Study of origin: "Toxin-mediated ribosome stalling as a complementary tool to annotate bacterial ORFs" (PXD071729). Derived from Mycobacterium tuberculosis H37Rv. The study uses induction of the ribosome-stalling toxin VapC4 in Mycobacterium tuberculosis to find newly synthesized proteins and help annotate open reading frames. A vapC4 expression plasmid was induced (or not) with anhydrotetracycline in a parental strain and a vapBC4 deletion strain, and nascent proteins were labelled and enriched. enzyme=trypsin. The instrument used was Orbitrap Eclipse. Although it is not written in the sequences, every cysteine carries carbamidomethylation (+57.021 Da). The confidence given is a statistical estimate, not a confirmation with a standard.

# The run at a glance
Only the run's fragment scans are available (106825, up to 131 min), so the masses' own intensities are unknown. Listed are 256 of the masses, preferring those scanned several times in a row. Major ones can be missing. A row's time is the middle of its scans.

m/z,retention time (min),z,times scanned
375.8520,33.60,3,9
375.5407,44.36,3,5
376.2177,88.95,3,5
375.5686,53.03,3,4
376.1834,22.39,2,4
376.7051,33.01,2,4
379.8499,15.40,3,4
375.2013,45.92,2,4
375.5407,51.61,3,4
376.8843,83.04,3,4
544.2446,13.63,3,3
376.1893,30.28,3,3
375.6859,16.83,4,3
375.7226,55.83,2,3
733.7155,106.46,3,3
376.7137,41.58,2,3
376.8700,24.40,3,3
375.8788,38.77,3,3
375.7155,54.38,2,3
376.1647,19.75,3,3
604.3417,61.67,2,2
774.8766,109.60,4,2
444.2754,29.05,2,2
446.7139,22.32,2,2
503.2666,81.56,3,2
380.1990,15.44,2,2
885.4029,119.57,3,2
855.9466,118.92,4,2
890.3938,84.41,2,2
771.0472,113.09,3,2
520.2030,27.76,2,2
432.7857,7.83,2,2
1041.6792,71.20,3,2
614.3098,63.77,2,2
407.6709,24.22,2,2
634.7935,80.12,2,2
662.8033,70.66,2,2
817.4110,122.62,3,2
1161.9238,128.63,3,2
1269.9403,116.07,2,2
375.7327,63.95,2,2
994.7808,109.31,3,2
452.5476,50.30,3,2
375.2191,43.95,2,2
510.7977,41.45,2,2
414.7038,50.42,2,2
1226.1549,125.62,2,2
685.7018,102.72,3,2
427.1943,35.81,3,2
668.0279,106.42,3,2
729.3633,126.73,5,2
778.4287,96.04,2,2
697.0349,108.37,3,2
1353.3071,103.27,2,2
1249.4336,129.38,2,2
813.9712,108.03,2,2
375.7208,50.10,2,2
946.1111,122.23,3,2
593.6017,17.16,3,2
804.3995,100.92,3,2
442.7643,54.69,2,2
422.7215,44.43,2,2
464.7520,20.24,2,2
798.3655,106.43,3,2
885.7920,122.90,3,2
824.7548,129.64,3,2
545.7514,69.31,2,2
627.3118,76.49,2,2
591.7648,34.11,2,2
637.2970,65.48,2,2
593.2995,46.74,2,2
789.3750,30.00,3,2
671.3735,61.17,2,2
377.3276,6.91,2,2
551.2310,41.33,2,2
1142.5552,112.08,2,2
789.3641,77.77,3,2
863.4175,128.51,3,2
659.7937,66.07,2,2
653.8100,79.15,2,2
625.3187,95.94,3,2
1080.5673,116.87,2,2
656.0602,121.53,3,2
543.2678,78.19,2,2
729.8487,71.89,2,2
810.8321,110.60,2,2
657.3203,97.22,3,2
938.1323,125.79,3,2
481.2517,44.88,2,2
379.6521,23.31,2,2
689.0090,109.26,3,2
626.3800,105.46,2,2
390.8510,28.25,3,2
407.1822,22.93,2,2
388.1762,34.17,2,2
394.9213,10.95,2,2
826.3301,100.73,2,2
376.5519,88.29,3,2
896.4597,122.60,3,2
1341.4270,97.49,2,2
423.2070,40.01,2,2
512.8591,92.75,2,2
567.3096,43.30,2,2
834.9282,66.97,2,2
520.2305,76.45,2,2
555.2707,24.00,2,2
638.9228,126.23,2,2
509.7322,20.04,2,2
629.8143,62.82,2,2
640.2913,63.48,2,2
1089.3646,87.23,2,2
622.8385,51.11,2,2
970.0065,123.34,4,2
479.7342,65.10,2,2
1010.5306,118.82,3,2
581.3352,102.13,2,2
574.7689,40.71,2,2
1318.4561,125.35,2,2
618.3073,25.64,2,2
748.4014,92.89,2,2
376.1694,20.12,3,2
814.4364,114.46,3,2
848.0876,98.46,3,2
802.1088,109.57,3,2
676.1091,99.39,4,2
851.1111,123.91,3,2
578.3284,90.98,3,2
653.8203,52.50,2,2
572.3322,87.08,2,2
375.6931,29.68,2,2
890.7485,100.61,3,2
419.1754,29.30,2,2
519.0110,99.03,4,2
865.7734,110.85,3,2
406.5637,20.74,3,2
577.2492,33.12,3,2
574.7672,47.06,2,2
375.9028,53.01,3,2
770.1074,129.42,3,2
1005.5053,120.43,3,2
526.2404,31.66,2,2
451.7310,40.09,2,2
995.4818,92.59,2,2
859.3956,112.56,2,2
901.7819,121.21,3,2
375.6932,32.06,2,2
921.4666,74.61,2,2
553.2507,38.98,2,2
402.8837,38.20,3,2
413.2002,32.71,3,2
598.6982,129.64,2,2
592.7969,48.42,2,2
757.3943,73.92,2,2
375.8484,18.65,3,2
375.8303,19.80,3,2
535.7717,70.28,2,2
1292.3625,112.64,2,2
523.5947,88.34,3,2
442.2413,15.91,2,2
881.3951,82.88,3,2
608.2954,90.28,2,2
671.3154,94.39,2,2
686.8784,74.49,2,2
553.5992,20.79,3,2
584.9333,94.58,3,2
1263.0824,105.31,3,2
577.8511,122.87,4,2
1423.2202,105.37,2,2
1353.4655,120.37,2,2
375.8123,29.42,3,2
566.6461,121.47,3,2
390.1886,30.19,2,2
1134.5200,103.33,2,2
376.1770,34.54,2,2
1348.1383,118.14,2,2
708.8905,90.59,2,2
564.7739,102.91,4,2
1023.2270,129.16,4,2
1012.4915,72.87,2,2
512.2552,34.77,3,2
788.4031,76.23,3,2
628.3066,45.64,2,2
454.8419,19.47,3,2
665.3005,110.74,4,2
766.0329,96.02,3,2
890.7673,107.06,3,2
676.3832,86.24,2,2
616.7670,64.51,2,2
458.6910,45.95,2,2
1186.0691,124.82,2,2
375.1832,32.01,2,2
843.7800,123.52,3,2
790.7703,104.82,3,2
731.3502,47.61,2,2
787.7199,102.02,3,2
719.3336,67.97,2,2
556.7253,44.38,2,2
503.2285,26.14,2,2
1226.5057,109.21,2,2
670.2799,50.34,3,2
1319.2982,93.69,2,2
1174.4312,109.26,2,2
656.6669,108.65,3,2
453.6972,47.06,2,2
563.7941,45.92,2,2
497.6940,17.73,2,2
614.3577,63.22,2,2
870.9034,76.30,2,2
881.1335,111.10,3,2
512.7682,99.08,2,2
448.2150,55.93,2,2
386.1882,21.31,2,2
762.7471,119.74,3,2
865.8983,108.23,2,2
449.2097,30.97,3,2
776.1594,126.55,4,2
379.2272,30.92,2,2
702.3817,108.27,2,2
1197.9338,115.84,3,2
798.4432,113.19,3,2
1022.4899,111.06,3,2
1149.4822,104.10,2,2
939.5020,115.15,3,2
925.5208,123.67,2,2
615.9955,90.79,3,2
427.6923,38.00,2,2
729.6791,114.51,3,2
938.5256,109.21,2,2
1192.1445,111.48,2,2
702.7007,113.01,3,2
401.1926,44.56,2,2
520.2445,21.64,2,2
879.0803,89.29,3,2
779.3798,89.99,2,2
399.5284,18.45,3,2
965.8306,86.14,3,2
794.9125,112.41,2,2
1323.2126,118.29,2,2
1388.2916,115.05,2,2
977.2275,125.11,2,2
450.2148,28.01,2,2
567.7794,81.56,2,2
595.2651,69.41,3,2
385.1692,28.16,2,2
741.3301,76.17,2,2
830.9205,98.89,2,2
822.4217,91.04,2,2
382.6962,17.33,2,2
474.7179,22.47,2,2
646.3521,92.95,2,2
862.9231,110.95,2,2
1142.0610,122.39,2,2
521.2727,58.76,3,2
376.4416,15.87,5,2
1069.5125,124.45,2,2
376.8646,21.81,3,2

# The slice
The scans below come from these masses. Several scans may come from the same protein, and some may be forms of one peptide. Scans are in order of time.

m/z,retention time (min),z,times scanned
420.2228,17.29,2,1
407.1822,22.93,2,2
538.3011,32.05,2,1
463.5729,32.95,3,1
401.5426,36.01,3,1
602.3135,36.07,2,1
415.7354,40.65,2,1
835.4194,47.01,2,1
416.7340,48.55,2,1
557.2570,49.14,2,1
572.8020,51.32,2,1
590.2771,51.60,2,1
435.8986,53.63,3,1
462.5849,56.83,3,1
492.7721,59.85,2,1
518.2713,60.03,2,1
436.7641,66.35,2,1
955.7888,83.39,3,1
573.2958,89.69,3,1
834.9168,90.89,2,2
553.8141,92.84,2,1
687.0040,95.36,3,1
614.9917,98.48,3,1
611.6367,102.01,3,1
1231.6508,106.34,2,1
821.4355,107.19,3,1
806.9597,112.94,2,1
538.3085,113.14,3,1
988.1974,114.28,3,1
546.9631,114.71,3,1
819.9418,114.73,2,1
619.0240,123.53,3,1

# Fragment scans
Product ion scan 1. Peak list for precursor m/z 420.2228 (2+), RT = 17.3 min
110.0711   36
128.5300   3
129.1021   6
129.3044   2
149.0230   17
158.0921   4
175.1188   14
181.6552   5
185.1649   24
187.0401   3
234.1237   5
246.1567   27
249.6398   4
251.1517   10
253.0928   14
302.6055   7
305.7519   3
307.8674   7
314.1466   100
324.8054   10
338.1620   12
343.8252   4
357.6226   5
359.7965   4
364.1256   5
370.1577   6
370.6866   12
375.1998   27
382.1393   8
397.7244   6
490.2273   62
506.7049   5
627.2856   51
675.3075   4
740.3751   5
Assignments:
110.07 imm H
158.09 y1-17
175.12 y1
185.16 a2
246.16 y2
251.15 LH internal
253.09 HD internal
314.15 y5^2
364.13 HDE-18 internal
370.69 y6^2
375.20 y3
382.14 HDE internal
490.23 y4
627.29 y5
740.38 y6
Rank 1: VLHDEAR, probability 99%

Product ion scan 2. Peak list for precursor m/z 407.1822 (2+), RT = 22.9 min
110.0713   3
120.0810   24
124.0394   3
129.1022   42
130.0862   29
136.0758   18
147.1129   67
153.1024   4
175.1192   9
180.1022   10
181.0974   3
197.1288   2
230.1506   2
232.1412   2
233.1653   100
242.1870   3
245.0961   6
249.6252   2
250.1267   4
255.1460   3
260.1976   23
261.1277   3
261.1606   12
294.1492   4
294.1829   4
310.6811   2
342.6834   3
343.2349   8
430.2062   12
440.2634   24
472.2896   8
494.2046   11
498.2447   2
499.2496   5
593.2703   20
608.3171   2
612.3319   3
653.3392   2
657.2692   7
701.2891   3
Assignments:
129.10 a2
136.08 imm Y
175.12 y1
430.21 y4-64
494.20 y4
593.27 y5-64
657.27 y5
Rank 1: GVYGM(+15.99)DR, probability 98%

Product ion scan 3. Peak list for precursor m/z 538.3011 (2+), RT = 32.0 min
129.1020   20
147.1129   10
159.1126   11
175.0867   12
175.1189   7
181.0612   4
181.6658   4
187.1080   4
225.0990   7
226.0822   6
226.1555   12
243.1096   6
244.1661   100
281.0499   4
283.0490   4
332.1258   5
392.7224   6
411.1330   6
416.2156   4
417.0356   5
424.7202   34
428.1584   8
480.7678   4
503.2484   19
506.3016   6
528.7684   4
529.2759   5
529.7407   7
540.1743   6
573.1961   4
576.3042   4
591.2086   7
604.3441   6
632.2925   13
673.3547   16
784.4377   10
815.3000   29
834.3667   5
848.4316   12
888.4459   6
Assignments:
175.12 y1
392.72 y8-64^2
424.72 y8^2
506.30 precursor-64^2
604.34 y6
848.43 y8
Rank 1: KVPM(+15.99)SATLGR, probability 90%

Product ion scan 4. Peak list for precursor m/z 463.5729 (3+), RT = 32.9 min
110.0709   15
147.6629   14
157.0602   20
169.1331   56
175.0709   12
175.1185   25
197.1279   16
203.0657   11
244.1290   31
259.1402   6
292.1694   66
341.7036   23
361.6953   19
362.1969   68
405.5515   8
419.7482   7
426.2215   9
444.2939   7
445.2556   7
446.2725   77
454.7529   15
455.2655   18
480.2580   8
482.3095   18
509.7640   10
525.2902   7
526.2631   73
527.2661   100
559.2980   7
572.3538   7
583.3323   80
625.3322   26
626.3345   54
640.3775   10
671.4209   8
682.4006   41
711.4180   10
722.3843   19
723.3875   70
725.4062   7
Assignments:
110.07 imm H
157.06 b2-18
175.07 b2
175.12 y1
244.13 a3
405.55 y11^3
509.76 y9^2
559.30 y10^2
Rank 1: SSPVADHAQALHR, probability 90%

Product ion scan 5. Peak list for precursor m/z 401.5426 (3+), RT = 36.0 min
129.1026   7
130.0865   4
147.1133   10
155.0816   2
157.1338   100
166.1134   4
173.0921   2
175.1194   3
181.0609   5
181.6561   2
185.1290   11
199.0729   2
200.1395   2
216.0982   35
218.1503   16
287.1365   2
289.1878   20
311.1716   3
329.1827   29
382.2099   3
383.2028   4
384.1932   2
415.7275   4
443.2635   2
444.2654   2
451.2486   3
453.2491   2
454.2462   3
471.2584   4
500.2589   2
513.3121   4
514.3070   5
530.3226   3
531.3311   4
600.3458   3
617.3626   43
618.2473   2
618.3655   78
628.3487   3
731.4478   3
Assignments:
166.11 y2^2
173.09 a2
175.12 y1
415.73 y7^2
451.25 y8^2
500.26 y4-17
Rank 1: EATAAELADRR, probability 90%

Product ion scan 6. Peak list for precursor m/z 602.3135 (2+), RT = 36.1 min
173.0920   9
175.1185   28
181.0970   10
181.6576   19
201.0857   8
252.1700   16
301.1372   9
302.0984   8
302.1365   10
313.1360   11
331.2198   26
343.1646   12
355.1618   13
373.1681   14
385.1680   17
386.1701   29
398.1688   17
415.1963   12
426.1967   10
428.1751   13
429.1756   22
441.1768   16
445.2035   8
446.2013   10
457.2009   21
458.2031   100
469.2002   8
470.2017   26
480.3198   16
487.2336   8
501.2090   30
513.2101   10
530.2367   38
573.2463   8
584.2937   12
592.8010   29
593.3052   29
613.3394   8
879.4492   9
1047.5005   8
Assignments:
173.09 a2
175.12 y1
201.09 b2
302.14 b3
331.22 y2
355.16 b4-18
373.17 b4
426.20 b5-18
573.25 b6
592.80 precursor-18^2
593.31 precursor-17^2
613.34 y5-17
Rank 1: EATAAELADRR as its M+1 isotope, probability 99%

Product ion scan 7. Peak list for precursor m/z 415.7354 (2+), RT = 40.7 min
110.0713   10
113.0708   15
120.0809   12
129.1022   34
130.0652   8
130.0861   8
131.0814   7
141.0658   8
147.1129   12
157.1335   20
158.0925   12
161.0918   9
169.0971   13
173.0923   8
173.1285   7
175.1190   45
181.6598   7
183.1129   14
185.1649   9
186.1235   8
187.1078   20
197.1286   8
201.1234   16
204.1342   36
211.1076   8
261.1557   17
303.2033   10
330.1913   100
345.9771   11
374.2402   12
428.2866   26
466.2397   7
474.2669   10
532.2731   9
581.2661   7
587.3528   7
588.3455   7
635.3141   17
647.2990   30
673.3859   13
Assignments:
129.10 y1-18
130.09 y1-17
147.11 y1
161.09 a2
428.29 y4
Rank 1: TSDVPAIK, probability 90%

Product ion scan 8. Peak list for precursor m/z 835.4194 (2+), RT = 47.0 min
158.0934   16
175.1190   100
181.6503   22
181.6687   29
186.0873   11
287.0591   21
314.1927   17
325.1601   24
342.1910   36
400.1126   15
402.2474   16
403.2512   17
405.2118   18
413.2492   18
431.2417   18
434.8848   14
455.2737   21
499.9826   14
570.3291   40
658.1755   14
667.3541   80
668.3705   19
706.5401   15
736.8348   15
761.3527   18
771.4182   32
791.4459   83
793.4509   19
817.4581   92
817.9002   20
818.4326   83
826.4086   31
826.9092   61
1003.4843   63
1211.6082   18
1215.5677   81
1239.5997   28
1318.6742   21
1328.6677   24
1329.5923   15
Assignments:
158.09 a2
175.12 y1
186.09 b2
314.19 a3
325.16 b3-17
342.19 b3
431.24 y3
455.27 b4
667.35 b6
761.35 y7
826.41 precursor-18^2
826.91 precursor-17^2
1003.48 y9
1211.61 a12
1215.57 y11
1239.60 b12
1328.67 y12
Rank 1: ANRLPDELSGGEQQR, probability 99%

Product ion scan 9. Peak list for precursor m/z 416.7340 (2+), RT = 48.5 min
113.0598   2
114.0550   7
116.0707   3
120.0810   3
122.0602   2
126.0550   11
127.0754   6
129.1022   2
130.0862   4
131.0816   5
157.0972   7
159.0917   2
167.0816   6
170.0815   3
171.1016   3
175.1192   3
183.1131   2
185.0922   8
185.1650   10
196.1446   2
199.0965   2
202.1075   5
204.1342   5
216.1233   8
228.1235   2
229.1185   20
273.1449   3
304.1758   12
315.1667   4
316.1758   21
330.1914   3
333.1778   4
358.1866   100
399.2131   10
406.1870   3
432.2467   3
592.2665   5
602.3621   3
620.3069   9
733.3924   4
Assignments:
129.10 y1-18
130.09 y1-17
185.17 a2
204.13 y2
273.14 y5-18^2
315.17 y3-18
333.18 y3
432.25 y4
620.31 y6
733.39 y7
Rank 1: VLGMVEGK, probability 90%

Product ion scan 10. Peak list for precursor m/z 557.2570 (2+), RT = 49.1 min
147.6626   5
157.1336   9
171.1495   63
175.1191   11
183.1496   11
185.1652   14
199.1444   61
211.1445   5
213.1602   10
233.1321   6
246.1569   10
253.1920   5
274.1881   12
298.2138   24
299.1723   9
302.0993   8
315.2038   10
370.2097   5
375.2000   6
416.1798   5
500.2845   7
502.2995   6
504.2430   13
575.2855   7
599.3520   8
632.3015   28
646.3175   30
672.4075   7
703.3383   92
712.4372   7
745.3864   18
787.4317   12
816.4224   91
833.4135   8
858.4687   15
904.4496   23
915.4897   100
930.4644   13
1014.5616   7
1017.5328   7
Assignments: no ion series assigned
Rank 1: none found
Some peaks fit a peptide that may have been co-isolated: VVVLAQEEAR, 2+, precursor 557.32. Ions: y1 175.12, b2 199.14, y2 246.16, b3 298.21, y3 375.20, y4 504.24, y5 632.30, y6 703.34, y7 816.42, y8 915.49, y9 1014.56

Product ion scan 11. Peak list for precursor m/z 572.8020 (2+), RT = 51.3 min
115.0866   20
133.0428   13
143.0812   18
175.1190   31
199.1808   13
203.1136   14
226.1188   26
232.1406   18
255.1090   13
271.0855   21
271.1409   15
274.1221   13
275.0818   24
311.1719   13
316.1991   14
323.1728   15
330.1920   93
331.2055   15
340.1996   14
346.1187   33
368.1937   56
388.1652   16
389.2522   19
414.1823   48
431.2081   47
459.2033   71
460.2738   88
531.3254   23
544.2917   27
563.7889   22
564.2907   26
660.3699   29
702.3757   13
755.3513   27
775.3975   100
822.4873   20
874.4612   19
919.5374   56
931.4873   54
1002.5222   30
Assignments:
115.09 a2
143.08 b2
175.12 y1
232.14 y2
271.14 b4
331.21 y3
531.33 y5
563.79 precursor-18^2
564.29 precursor-17^2
660.37 y6
775.40 y7
874.46 y8
931.49 y9
1002.52 y10
Rank 1: AAAGVDESLVGR, probability 99%

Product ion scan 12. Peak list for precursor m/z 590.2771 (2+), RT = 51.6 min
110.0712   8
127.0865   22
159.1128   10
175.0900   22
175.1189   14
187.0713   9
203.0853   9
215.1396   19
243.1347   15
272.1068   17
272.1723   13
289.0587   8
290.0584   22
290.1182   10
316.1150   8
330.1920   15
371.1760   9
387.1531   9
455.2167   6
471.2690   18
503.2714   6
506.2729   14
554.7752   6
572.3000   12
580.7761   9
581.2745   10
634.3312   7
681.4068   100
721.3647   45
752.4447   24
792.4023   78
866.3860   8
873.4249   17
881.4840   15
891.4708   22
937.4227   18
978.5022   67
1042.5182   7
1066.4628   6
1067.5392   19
Assignments:
175.12 y1
215.14 a2
243.13 b2
503.27 y4
581.27 precursor-18^2
866.39 y7
873.42 y8-64
937.42 y8
1066.46 y9
Rank 1: IEATDM(+15.99)AAWR, probability 90%
Probably mixed in: AMSVASQYAPR, 2+, precursor 590.79. Ions: b2 203.09, y2 272.17, b3 290.12, y4 506.27, y5 634.33, y6 721.36, y7 792.40, y8 891.47, y9 978.50

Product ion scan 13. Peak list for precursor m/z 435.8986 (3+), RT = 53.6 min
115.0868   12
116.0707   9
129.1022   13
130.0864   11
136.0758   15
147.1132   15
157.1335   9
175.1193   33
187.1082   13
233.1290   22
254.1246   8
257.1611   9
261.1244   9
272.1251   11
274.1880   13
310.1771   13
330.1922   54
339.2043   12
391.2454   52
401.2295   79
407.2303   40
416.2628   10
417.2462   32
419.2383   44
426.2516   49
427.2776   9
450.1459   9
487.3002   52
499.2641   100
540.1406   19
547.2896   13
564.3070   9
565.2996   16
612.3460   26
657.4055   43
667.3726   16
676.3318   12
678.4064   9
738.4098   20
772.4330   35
Assignments:
129.10 y1-18
130.09 y1-17
136.08 imm Y
147.11 y1
254.12 b2-17
310.18 y2
407.23 y3
499.26 b4
547.29 y5-18
565.30 y5
612.35 b5
676.33 y6-18
Rank 1: NRLDLEGTPYK, probability 99%

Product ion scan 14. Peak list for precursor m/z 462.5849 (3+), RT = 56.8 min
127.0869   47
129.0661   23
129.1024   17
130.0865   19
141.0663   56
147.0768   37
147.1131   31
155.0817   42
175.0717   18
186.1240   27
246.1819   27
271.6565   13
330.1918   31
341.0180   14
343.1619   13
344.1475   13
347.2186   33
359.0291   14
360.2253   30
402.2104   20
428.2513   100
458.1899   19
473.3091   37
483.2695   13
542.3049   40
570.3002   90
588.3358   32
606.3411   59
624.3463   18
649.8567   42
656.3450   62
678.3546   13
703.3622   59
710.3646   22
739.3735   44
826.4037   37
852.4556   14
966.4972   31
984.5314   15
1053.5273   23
Assignments:
129.10 y1-18
130.09 y1-17
147.08 a2
147.11 y1
175.07 b2
246.18 y2
343.16 DIN internal
344.15 LDD internal
360.23 y3
402.21 b4
458.19 DDIN internal
473.31 y4
542.30 a6
570.30 b6
588.34 y5
606.34 y11^2
649.86 y12^2
703.36 y6
984.53 y9
Rank 1: SSARPALDDINVK, probability 99%

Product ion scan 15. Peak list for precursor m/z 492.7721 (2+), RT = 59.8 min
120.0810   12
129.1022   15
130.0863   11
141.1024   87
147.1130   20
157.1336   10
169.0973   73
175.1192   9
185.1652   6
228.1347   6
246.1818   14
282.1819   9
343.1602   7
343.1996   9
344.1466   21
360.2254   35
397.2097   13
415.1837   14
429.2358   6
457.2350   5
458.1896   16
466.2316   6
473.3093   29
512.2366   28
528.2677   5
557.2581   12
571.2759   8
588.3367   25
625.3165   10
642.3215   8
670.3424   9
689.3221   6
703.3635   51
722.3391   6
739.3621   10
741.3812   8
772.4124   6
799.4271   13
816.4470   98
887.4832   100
Against scan 14, the neutral mass is about 401.20 Da lighter. The peaks in common include scan 14's y1, y2, y3, y4, y5 and y6. Moved by the same mass: that scan's b6 to 169.10 (b2 here).
Assignments:
129.10 y1-18
130.09 y1-17
141.10 a2
147.11 y1
169.10 b2
228.13 IN internal
246.18 y2
282.18 b3
343.16 DIN internal
343.20 y3-17
344.15 LDD internal
360.23 y3
397.21 b4
415.18 ALDD internal
458.19 DDIN internal
473.31 y4
512.24 b5
588.34 y5
625.32 b6
703.36 y6
722.34 b7-17
739.36 b7
799.43 y7-17
816.45 y7
887.48 y8
Rank 1: PALDDINVK, probability 99%

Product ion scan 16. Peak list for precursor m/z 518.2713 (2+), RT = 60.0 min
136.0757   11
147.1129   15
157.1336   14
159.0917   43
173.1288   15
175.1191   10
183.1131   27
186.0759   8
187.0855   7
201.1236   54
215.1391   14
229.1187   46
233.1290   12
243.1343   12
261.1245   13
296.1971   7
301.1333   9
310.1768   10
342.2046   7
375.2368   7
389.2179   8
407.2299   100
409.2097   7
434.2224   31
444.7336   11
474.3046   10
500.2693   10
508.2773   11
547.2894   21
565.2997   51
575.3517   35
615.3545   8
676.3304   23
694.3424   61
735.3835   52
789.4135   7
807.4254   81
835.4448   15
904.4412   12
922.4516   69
Relative to scan 13, this peptide measures about 270.15 Da lighter. Shared peaks include that scan's y1, y2, y3 and y5. Shifted by that mass: that scan's b4 to 229.12 (b2 here), b5 to 342.20 (b3 here).
Assignments:
136.08 imm Y
147.11 y1
201.12 a2
215.14 LE-28 internal
229.12 b2
233.13 PY-28 internal
243.13 LE internal
261.12 PY internal
310.18 y2
342.20 b3
389.22 y3-18
407.23 y3
508.28 y4
547.29 y5-18
565.30 y5
676.33 y6-18
694.34 y6
789.41 y7-18
807.43 y7
904.44 y8-18
922.45 y8
Rank 1: LDLEGTPYK, probability 99%

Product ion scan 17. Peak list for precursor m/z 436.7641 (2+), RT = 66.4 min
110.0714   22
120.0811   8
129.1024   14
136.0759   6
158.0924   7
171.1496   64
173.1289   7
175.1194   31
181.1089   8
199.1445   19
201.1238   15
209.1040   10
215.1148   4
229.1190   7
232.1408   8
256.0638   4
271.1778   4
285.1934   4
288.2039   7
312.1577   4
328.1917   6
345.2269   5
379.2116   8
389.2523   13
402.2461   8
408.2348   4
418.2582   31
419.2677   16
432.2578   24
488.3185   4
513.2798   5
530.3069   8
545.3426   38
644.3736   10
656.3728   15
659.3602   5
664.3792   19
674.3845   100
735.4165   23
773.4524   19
Assignments:
158.09 y1-17
171.15 a2
173.13 LS-28 internal
175.12 y1
199.14 b2
201.12 LS internal
215.11 y2-17
229.12 VE internal
232.14 y2
345.23 y3
432.26 y4
545.34 y5
656.37 y6-18
674.38 y6
773.45 y7
Rank 1: VVELSLGR, probability 99%

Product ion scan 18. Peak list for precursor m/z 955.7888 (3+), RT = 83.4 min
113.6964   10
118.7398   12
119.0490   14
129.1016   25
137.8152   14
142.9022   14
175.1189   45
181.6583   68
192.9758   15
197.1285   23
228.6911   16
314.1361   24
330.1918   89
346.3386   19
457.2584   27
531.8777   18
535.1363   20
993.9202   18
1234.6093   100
Assignments: no ion series assigned
Rank 1: no reliable match

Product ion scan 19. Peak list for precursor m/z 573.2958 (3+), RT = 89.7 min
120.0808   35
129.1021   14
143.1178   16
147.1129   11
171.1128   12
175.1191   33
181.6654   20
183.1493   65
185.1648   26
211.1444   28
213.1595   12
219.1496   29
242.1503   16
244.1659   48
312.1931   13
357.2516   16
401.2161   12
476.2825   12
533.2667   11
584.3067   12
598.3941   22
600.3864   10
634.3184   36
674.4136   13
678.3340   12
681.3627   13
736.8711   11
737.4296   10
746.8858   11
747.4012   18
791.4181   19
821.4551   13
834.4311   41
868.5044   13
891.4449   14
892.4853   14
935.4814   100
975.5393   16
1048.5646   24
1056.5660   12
Assignments:
120.08 imm F
175.12 y1
219.15 a2
476.28 y4
584.31 y11-17^2
674.41 y6
678.33 b13^2
868.50 y8
1056.57 y10
Rank 1: FVTGEQGMGHVVLSTR, probability 90%
Probably mixed in: VLLAHTDAATQAAVLPK, 3+, precursor 573.67. Ions: y1 147.11, b2 213.16, y2 244.17, y3 357.25, y6 598.39, b8 821.46, b9 892.49

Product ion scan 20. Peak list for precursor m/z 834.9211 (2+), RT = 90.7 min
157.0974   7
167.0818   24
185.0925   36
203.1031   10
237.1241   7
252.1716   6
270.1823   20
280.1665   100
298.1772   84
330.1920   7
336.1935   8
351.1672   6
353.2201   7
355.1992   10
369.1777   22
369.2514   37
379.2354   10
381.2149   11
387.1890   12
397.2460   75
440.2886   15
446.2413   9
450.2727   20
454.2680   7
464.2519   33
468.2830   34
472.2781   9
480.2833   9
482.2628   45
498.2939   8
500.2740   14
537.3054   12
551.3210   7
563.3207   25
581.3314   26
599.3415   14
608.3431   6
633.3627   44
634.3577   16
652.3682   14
Assignments: no ion series assigned
Rank 1: FAAAGVTVIDNSSAW(+3.99)R, probability 25%

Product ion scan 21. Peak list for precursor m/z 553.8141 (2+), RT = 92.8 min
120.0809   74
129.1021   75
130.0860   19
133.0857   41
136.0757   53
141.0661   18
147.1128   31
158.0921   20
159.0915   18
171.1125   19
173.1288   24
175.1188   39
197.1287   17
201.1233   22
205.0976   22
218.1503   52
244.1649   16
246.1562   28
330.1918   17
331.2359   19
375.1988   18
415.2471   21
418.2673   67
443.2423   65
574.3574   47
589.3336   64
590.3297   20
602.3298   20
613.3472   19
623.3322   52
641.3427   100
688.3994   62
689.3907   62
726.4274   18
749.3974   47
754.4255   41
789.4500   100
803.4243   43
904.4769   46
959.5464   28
Assignments:
120.08 imm F
158.09 y1-17
175.12 y1
205.10 b2
375.20 y3
589.33 y5
688.40 y6
789.45 y7
959.55 y9
Rank 1: FGLTVTLAER, probability 99%
Probably mixed in: KWGAPTITNDGVSIAK, 3+, precursor 553.30. Ions: y1 147.11, y2 218.15, y3 331.24, y4 418.27, b4 443.24, y6 574.36, b6 641.34, b7 754.43, y8 803.42, y9 904.48

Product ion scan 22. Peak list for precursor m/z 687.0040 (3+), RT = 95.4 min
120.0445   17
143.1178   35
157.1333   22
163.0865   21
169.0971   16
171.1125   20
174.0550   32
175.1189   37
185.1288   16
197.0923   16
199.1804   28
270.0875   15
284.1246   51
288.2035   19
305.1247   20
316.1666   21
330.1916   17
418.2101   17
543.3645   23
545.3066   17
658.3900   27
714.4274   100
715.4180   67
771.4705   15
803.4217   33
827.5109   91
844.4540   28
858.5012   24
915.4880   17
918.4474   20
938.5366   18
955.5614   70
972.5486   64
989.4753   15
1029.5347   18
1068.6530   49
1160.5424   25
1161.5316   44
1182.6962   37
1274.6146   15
Assignments:
175.12 y1
199.18 a2
288.20 y2
545.31 y4
658.39 y5
715.42 y6
844.45 y7
915.49 y8
1029.53 y9
Rank 1: LLEAGWECANAEGLQEIR, probability 90%

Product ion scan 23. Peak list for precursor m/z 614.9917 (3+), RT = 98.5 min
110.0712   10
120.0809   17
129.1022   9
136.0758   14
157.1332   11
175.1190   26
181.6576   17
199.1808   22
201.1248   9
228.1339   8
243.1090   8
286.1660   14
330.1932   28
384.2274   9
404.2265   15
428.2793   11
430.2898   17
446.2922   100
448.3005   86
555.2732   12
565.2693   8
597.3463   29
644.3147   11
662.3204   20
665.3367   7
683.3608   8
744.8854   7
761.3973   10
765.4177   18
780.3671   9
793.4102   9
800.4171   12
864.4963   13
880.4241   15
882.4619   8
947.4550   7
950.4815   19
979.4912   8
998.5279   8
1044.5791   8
Assignments:
120.08 imm F
175.12 y1
555.27 b5
565.27 y4
761.40 b14-18^2
765.42 b7
800.42 y14^2
864.50 b8
880.42 y7
979.49 y8
Rank 1: KDPDVPLVVSEVNFER, probability 90%

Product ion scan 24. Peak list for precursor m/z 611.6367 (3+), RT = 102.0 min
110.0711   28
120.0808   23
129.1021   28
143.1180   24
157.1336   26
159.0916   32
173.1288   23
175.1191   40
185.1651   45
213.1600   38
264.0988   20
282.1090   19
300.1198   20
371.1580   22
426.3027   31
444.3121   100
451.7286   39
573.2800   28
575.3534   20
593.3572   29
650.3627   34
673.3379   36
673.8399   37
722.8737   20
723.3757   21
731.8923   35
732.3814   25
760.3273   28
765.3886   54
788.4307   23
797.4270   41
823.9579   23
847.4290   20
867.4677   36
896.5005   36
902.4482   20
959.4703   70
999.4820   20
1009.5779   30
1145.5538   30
Assignments:
110.07 imm H
120.08 imm F
159.09 imm W
175.12 y1
300.12 b3-18
371.16 b4-18
451.73 y8^2
573.28 y10^2
650.36 y6
673.34 y12^2
673.84 y12^2 isotope
722.87 y13^2
723.38 y13^2 isotope
765.39 y7
902.45 y8
959.47 y9
1145.55 y10
Rank 1: ESTAVSLWGHDFTVGAR, probability 99%

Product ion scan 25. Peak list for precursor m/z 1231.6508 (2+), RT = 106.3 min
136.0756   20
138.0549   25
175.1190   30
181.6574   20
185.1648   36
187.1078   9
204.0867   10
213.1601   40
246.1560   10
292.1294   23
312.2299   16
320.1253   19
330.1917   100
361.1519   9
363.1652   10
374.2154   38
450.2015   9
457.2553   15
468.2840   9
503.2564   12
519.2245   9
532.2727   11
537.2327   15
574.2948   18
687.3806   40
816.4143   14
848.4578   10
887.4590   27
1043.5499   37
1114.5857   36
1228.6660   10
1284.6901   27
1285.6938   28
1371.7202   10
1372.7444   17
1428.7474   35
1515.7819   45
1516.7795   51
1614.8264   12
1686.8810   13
Assignments:
136.08 imm Y
175.12 y1
185.16 a2
187.11 VS internal
213.16 b2
246.16 y2
292.13 YQ internal
312.23 b3
363.17 YQA internal
374.22 y3
450.20 SYQA internal
468.28 b5-18
503.26 y4
574.29 y5
687.38 y6
816.41 y7
848.46 b8
887.46 y8
1043.55 y10
1114.59 y11
1284.69 y13
1285.69 y13 isotope
1371.72 y14
1428.75 y15
1515.78 y16
1516.78 y16 isotope
Rank 1: LVVSSYQAVSGSGLAGVAELAEQAR, probability 99%

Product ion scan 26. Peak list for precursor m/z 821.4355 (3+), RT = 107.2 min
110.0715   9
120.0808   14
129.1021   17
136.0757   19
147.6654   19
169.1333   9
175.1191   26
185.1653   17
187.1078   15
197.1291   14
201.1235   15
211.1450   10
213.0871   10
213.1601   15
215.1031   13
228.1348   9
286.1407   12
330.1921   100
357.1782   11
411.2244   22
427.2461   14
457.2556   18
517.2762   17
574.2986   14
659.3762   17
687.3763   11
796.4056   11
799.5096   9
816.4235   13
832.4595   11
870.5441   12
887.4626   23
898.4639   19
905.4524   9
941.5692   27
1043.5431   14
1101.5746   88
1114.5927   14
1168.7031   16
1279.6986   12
Same neutral mass as scan 25, in a different charge state. The peaks in common include scan 25's b2, y1, y5, y6, y7, y8, y10 and y11.
Assignments:
136.08 imm Y
175.12 y1
185.17 a2
213.16 b2
228.13 AGV internal
357.18 GVAE internal
574.30 y5
687.38 y6
816.42 y7
887.46 y8
898.46 y19-18^2
1043.54 y10
1114.59 y11
Rank 1: LVVSSYQAVSGSGLAGVAELAEQAR, probability 90%

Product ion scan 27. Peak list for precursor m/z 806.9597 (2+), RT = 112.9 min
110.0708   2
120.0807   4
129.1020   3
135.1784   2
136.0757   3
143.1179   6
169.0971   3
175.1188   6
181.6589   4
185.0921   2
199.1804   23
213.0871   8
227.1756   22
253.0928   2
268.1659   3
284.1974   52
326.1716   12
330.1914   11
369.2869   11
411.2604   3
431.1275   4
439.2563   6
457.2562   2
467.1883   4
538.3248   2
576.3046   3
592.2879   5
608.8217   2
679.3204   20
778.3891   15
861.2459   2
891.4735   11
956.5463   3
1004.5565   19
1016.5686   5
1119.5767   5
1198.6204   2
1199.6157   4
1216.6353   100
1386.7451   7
Assignments:
175.12 y1
185.09 PD-28 internal
199.18 a2
213.09 PD internal
227.18 b2
268.17 GIP internal
284.20 b3
326.17 IPD internal
439.26 IPDL internal
538.32 PDLLV internal
592.29 y5
608.82 y11^2
679.32 y6
778.39 y7
891.47 y8
1004.56 y9
1119.58 y10
1198.62 y11-18
1199.62 y11-17
1216.64 y11
1386.75 y13
Rank 1: ILGIPDLLVSGTCVR, probability 99%

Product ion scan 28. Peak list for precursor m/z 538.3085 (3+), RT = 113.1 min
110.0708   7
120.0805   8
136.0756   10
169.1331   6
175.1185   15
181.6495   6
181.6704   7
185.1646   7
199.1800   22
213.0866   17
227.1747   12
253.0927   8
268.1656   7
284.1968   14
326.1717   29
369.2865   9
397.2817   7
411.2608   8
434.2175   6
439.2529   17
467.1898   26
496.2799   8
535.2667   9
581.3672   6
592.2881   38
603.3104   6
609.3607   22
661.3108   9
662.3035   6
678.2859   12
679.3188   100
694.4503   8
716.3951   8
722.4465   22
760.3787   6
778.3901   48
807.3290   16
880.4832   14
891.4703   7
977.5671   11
The same neutral mass as scan 27, in a different charge state and at about the same time. Recurring here: scan 27's b2, b3, y1, y5, y6, y7 and y8.
Assignments:
175.12 y1
199.18 a2
213.09 PD internal
227.17 b2
268.17 GIP internal
284.20 b3
326.17 IPD internal
369.29 a4
397.28 b4
434.22 y3
439.25 IPDL internal
535.27 y4
581.37 a6
592.29 y5
609.36 b6
661.31 y6-18
679.32 y6
694.45 a7
722.45 b7
760.38 y7-18
778.39 y7
891.47 y8
Rank 1: ILGIPDLLVSGTCVR, probability 99%

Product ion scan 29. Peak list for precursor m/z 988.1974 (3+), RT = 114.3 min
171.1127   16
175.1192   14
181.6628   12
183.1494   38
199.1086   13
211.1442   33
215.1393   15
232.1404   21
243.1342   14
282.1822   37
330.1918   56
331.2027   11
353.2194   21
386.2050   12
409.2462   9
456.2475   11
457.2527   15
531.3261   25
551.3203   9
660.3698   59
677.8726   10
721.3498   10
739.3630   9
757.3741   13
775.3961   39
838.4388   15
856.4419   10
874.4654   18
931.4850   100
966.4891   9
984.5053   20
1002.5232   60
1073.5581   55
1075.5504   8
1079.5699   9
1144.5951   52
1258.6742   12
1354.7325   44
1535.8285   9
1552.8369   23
Compared with scan 11, this peptide measures about 1817.98 Da heavier. Shared peaks include that scan's y1, y2, y5, y6, y7, y8, y9 and y10.
Assignments:
171.11 PT-28 internal
175.12 y1
183.15 PL-28 internal
199.11 PT internal
211.14 PL internal
215.14 a2
232.14 y2
243.13 b2
282.18 PLA internal
353.22 PLAA internal
386.21 TGVQ internal
409.25 PTPL internal
456.25 QLVD internal
531.33 y5
551.32 PTPLAA internal
660.37 y6
677.87 y14^2
739.36 b8-18
757.37 b8
775.40 y7
838.44 b9-18
856.44 b9
874.47 y8
931.49 y9
966.49 b10-18
984.51 b10
1002.52 y10
1073.56 y11
1079.57 b11-18
1144.60 y12
1354.73 y14
1552.84 y16
Rank 1: ELLDGATGVQLVDVPTPLAAAGVDESLVGR, probability 99%

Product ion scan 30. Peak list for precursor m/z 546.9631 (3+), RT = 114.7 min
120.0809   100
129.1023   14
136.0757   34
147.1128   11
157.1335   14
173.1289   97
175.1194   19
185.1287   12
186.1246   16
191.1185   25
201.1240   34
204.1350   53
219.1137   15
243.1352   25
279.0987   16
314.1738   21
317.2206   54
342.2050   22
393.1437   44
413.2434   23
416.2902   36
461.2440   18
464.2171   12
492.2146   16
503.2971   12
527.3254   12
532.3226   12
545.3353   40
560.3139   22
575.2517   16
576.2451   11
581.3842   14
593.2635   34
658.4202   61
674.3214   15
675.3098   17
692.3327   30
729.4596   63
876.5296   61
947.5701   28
Assignments:
120.08 imm F
129.10 y1-18
136.08 imm Y
147.11 y1
157.13 AL-28 internal
173.13 a2
185.13 AL internal
186.12 y2-18
191.12 AF-28 internal
201.12 b2
204.14 y2
219.11 AF internal
243.14 LE internal
279.10 YD internal
314.17 ALE internal
317.22 y3
342.21 LEV internal
393.14 YDN internal
413.24 ALEV internal
416.29 y4
461.24 FALE internal
492.21 VYDN internal
527.33 y5-18
545.34 y5
575.25 b5-18
593.26 b5
658.42 y6
674.32 b6-18
675.31 b6-17
692.33 b6
729.46 y7
876.53 y8
947.57 y9
Rank 1: TVYDNVAFALEVIGK, probability 99%

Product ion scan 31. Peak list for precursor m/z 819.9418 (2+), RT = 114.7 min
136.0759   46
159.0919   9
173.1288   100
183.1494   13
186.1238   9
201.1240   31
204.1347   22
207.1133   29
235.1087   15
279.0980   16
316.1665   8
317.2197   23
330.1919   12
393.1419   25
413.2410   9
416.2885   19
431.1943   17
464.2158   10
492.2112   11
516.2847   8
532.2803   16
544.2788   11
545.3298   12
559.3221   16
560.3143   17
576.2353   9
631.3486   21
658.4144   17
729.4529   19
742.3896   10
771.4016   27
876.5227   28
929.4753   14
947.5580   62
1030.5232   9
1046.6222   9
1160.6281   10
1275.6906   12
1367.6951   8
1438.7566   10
Same neutral mass as scan 30, in a different charge state and at about the same time. Recurring here: scan 30's y2, y3, y4, y5, y6, y7, y8 and y9.
Assignments:
136.08 imm Y
173.13 a2
186.12 y2-18
201.12 b2
204.13 y2
279.10 YD internal
317.22 y3
393.14 YDN internal
413.24 ALEV internal
416.29 y4
492.21 VYDN internal
545.33 y5
576.24 b5-17
658.41 y6
729.45 y7
876.52 y8
947.56 y9
1046.62 y10
1275.69 y12
1438.76 y13
Rank 1: TVYDNVAFALEVIGK, probability 99%
Probably mixed in: AYAPFADLIWM(+15.99)ETGTPDLEAAR, 3+, precursor 818.73. Ions: b2 235.11, y5 559.32, y7 771.40, y9 929.48, y10 1030.52

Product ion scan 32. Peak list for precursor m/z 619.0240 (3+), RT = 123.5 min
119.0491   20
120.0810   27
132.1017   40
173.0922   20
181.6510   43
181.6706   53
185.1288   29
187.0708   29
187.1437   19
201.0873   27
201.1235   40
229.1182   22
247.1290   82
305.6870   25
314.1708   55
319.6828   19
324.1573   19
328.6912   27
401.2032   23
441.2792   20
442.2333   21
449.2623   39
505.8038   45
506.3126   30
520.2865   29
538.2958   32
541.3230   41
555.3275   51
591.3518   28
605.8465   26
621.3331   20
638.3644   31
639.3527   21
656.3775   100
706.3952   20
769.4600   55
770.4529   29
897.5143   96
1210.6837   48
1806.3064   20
Assignments:
120.08 b3-18^2
132.10 y1
173.09 TA internal
185.13 AL internal
187.07 AD internal
201.09 AE internal
229.12 y2-18
247.13 y2
314.17 IAE internal
319.68 b7-18^2
328.69 b7^2
401.20 y4-18
441.28 b5
442.23 QIAE internal
449.26 b9^2
505.80 b10^2
538.30 b6-17
541.32 b11^2
555.33 b6
605.85 b12^2
638.36 b7-18
639.35 b7-17
656.38 b7
769.46 b8
897.51 b9
1210.68 b12
Rank 1: KGAALNTIQIAELLTADL, probability 99%

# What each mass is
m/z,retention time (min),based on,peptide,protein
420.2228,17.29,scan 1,VLHDEAR,asd
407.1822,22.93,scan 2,GVYGM(+15.99)DR,ftsE
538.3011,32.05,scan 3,KVPM(+15.99)SATLGR,hsaC
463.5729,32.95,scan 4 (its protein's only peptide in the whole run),SSPVADHAQALHR,ackA (rests on one peptide)
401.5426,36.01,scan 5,EATAAELADRR,hsaC
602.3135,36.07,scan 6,EATAAELADRR as its M+1 isotope,hsaC
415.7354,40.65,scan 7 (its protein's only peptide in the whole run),TSDVPAIK,argA (rests on one peptide)
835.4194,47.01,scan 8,ANRLPDELSGGEQQR,ftsE
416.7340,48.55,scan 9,VLGMVEGK,hsaC
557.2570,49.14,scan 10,unassigned,-
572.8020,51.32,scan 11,AAAGVDESLVGR,asd
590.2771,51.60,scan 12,IEATDM(+15.99)AAWR,hsaC
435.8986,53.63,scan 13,NRLDLEGTPYK,hsaC
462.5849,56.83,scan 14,SSARPALDDINVK,ftsE
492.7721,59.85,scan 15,PALDDINVK,ftsE
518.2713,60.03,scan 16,LDLEGTPYK,hsaC
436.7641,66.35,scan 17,VVELSLGR,ftsE
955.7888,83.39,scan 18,unassigned,-
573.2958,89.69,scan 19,FVTGEQGMGHVVLSTR,hsaC
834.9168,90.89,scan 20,FAAAGVTVIDNSSAW(+3.99)R (only a guess),"asd, if the peptide is right"
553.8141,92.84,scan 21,FGLTVTLAER,Conserved protein (O86358)
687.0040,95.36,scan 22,LLEAGWECANAEGLQEIR,hsaC
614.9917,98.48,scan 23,KDPDVPLVVSEVNFER,asd
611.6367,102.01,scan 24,ESTAVSLWGHDFTVGAR,hsaC
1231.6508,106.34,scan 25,LVVSSYQAVSGSGLAGVAELAEQAR,asd
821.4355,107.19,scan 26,LVVSSYQAVSGSGLAGVAELAEQAR,asd
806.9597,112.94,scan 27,ILGIPDLLVSGTCVR,asd
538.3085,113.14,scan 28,ILGIPDLLVSGTCVR,asd
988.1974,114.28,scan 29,ELLDGATGVQLVDVPTPLAAAGVDESLVGR,asd
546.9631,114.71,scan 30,TVYDNVAFALEVIGK,ftsE
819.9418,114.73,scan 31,TVYDNVAFALEVIGK,ftsE
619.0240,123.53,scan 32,KGAALNTIQIAELLTADL,asd

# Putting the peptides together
- Scans 1, 11, 23, 25, 26, 27, 28, 29 and 32: 7 peptides of Aspartate-semialdehyde dehydrogenase (asd, P9WNX5). These scans cover residues 100-115, 141-147, 151-175, 235-249, 275-304 and 328-345 of its 345 residues. Scan 20 may belong here too.
- Scans 2, 8, 14, 15, 17, 30 and 31: 6 peptides of Cell division ATP-binding protein FtsE (ftsE, O05779). These scans cover residues 14-26, 97-111, 133-147, 209-216 and 224-230 of its 230 residues.
- Scans 3, 5, 6, 9, 12, 13, 16, 19, 22 and 24: 9 peptides of Iron-dependent extradiol dioxygenase (hsaC, P9WNW7). These scans cover residues 11-20, 26-33, 61-100, 136-151, 237-246 and 283-299 of its 300 residues.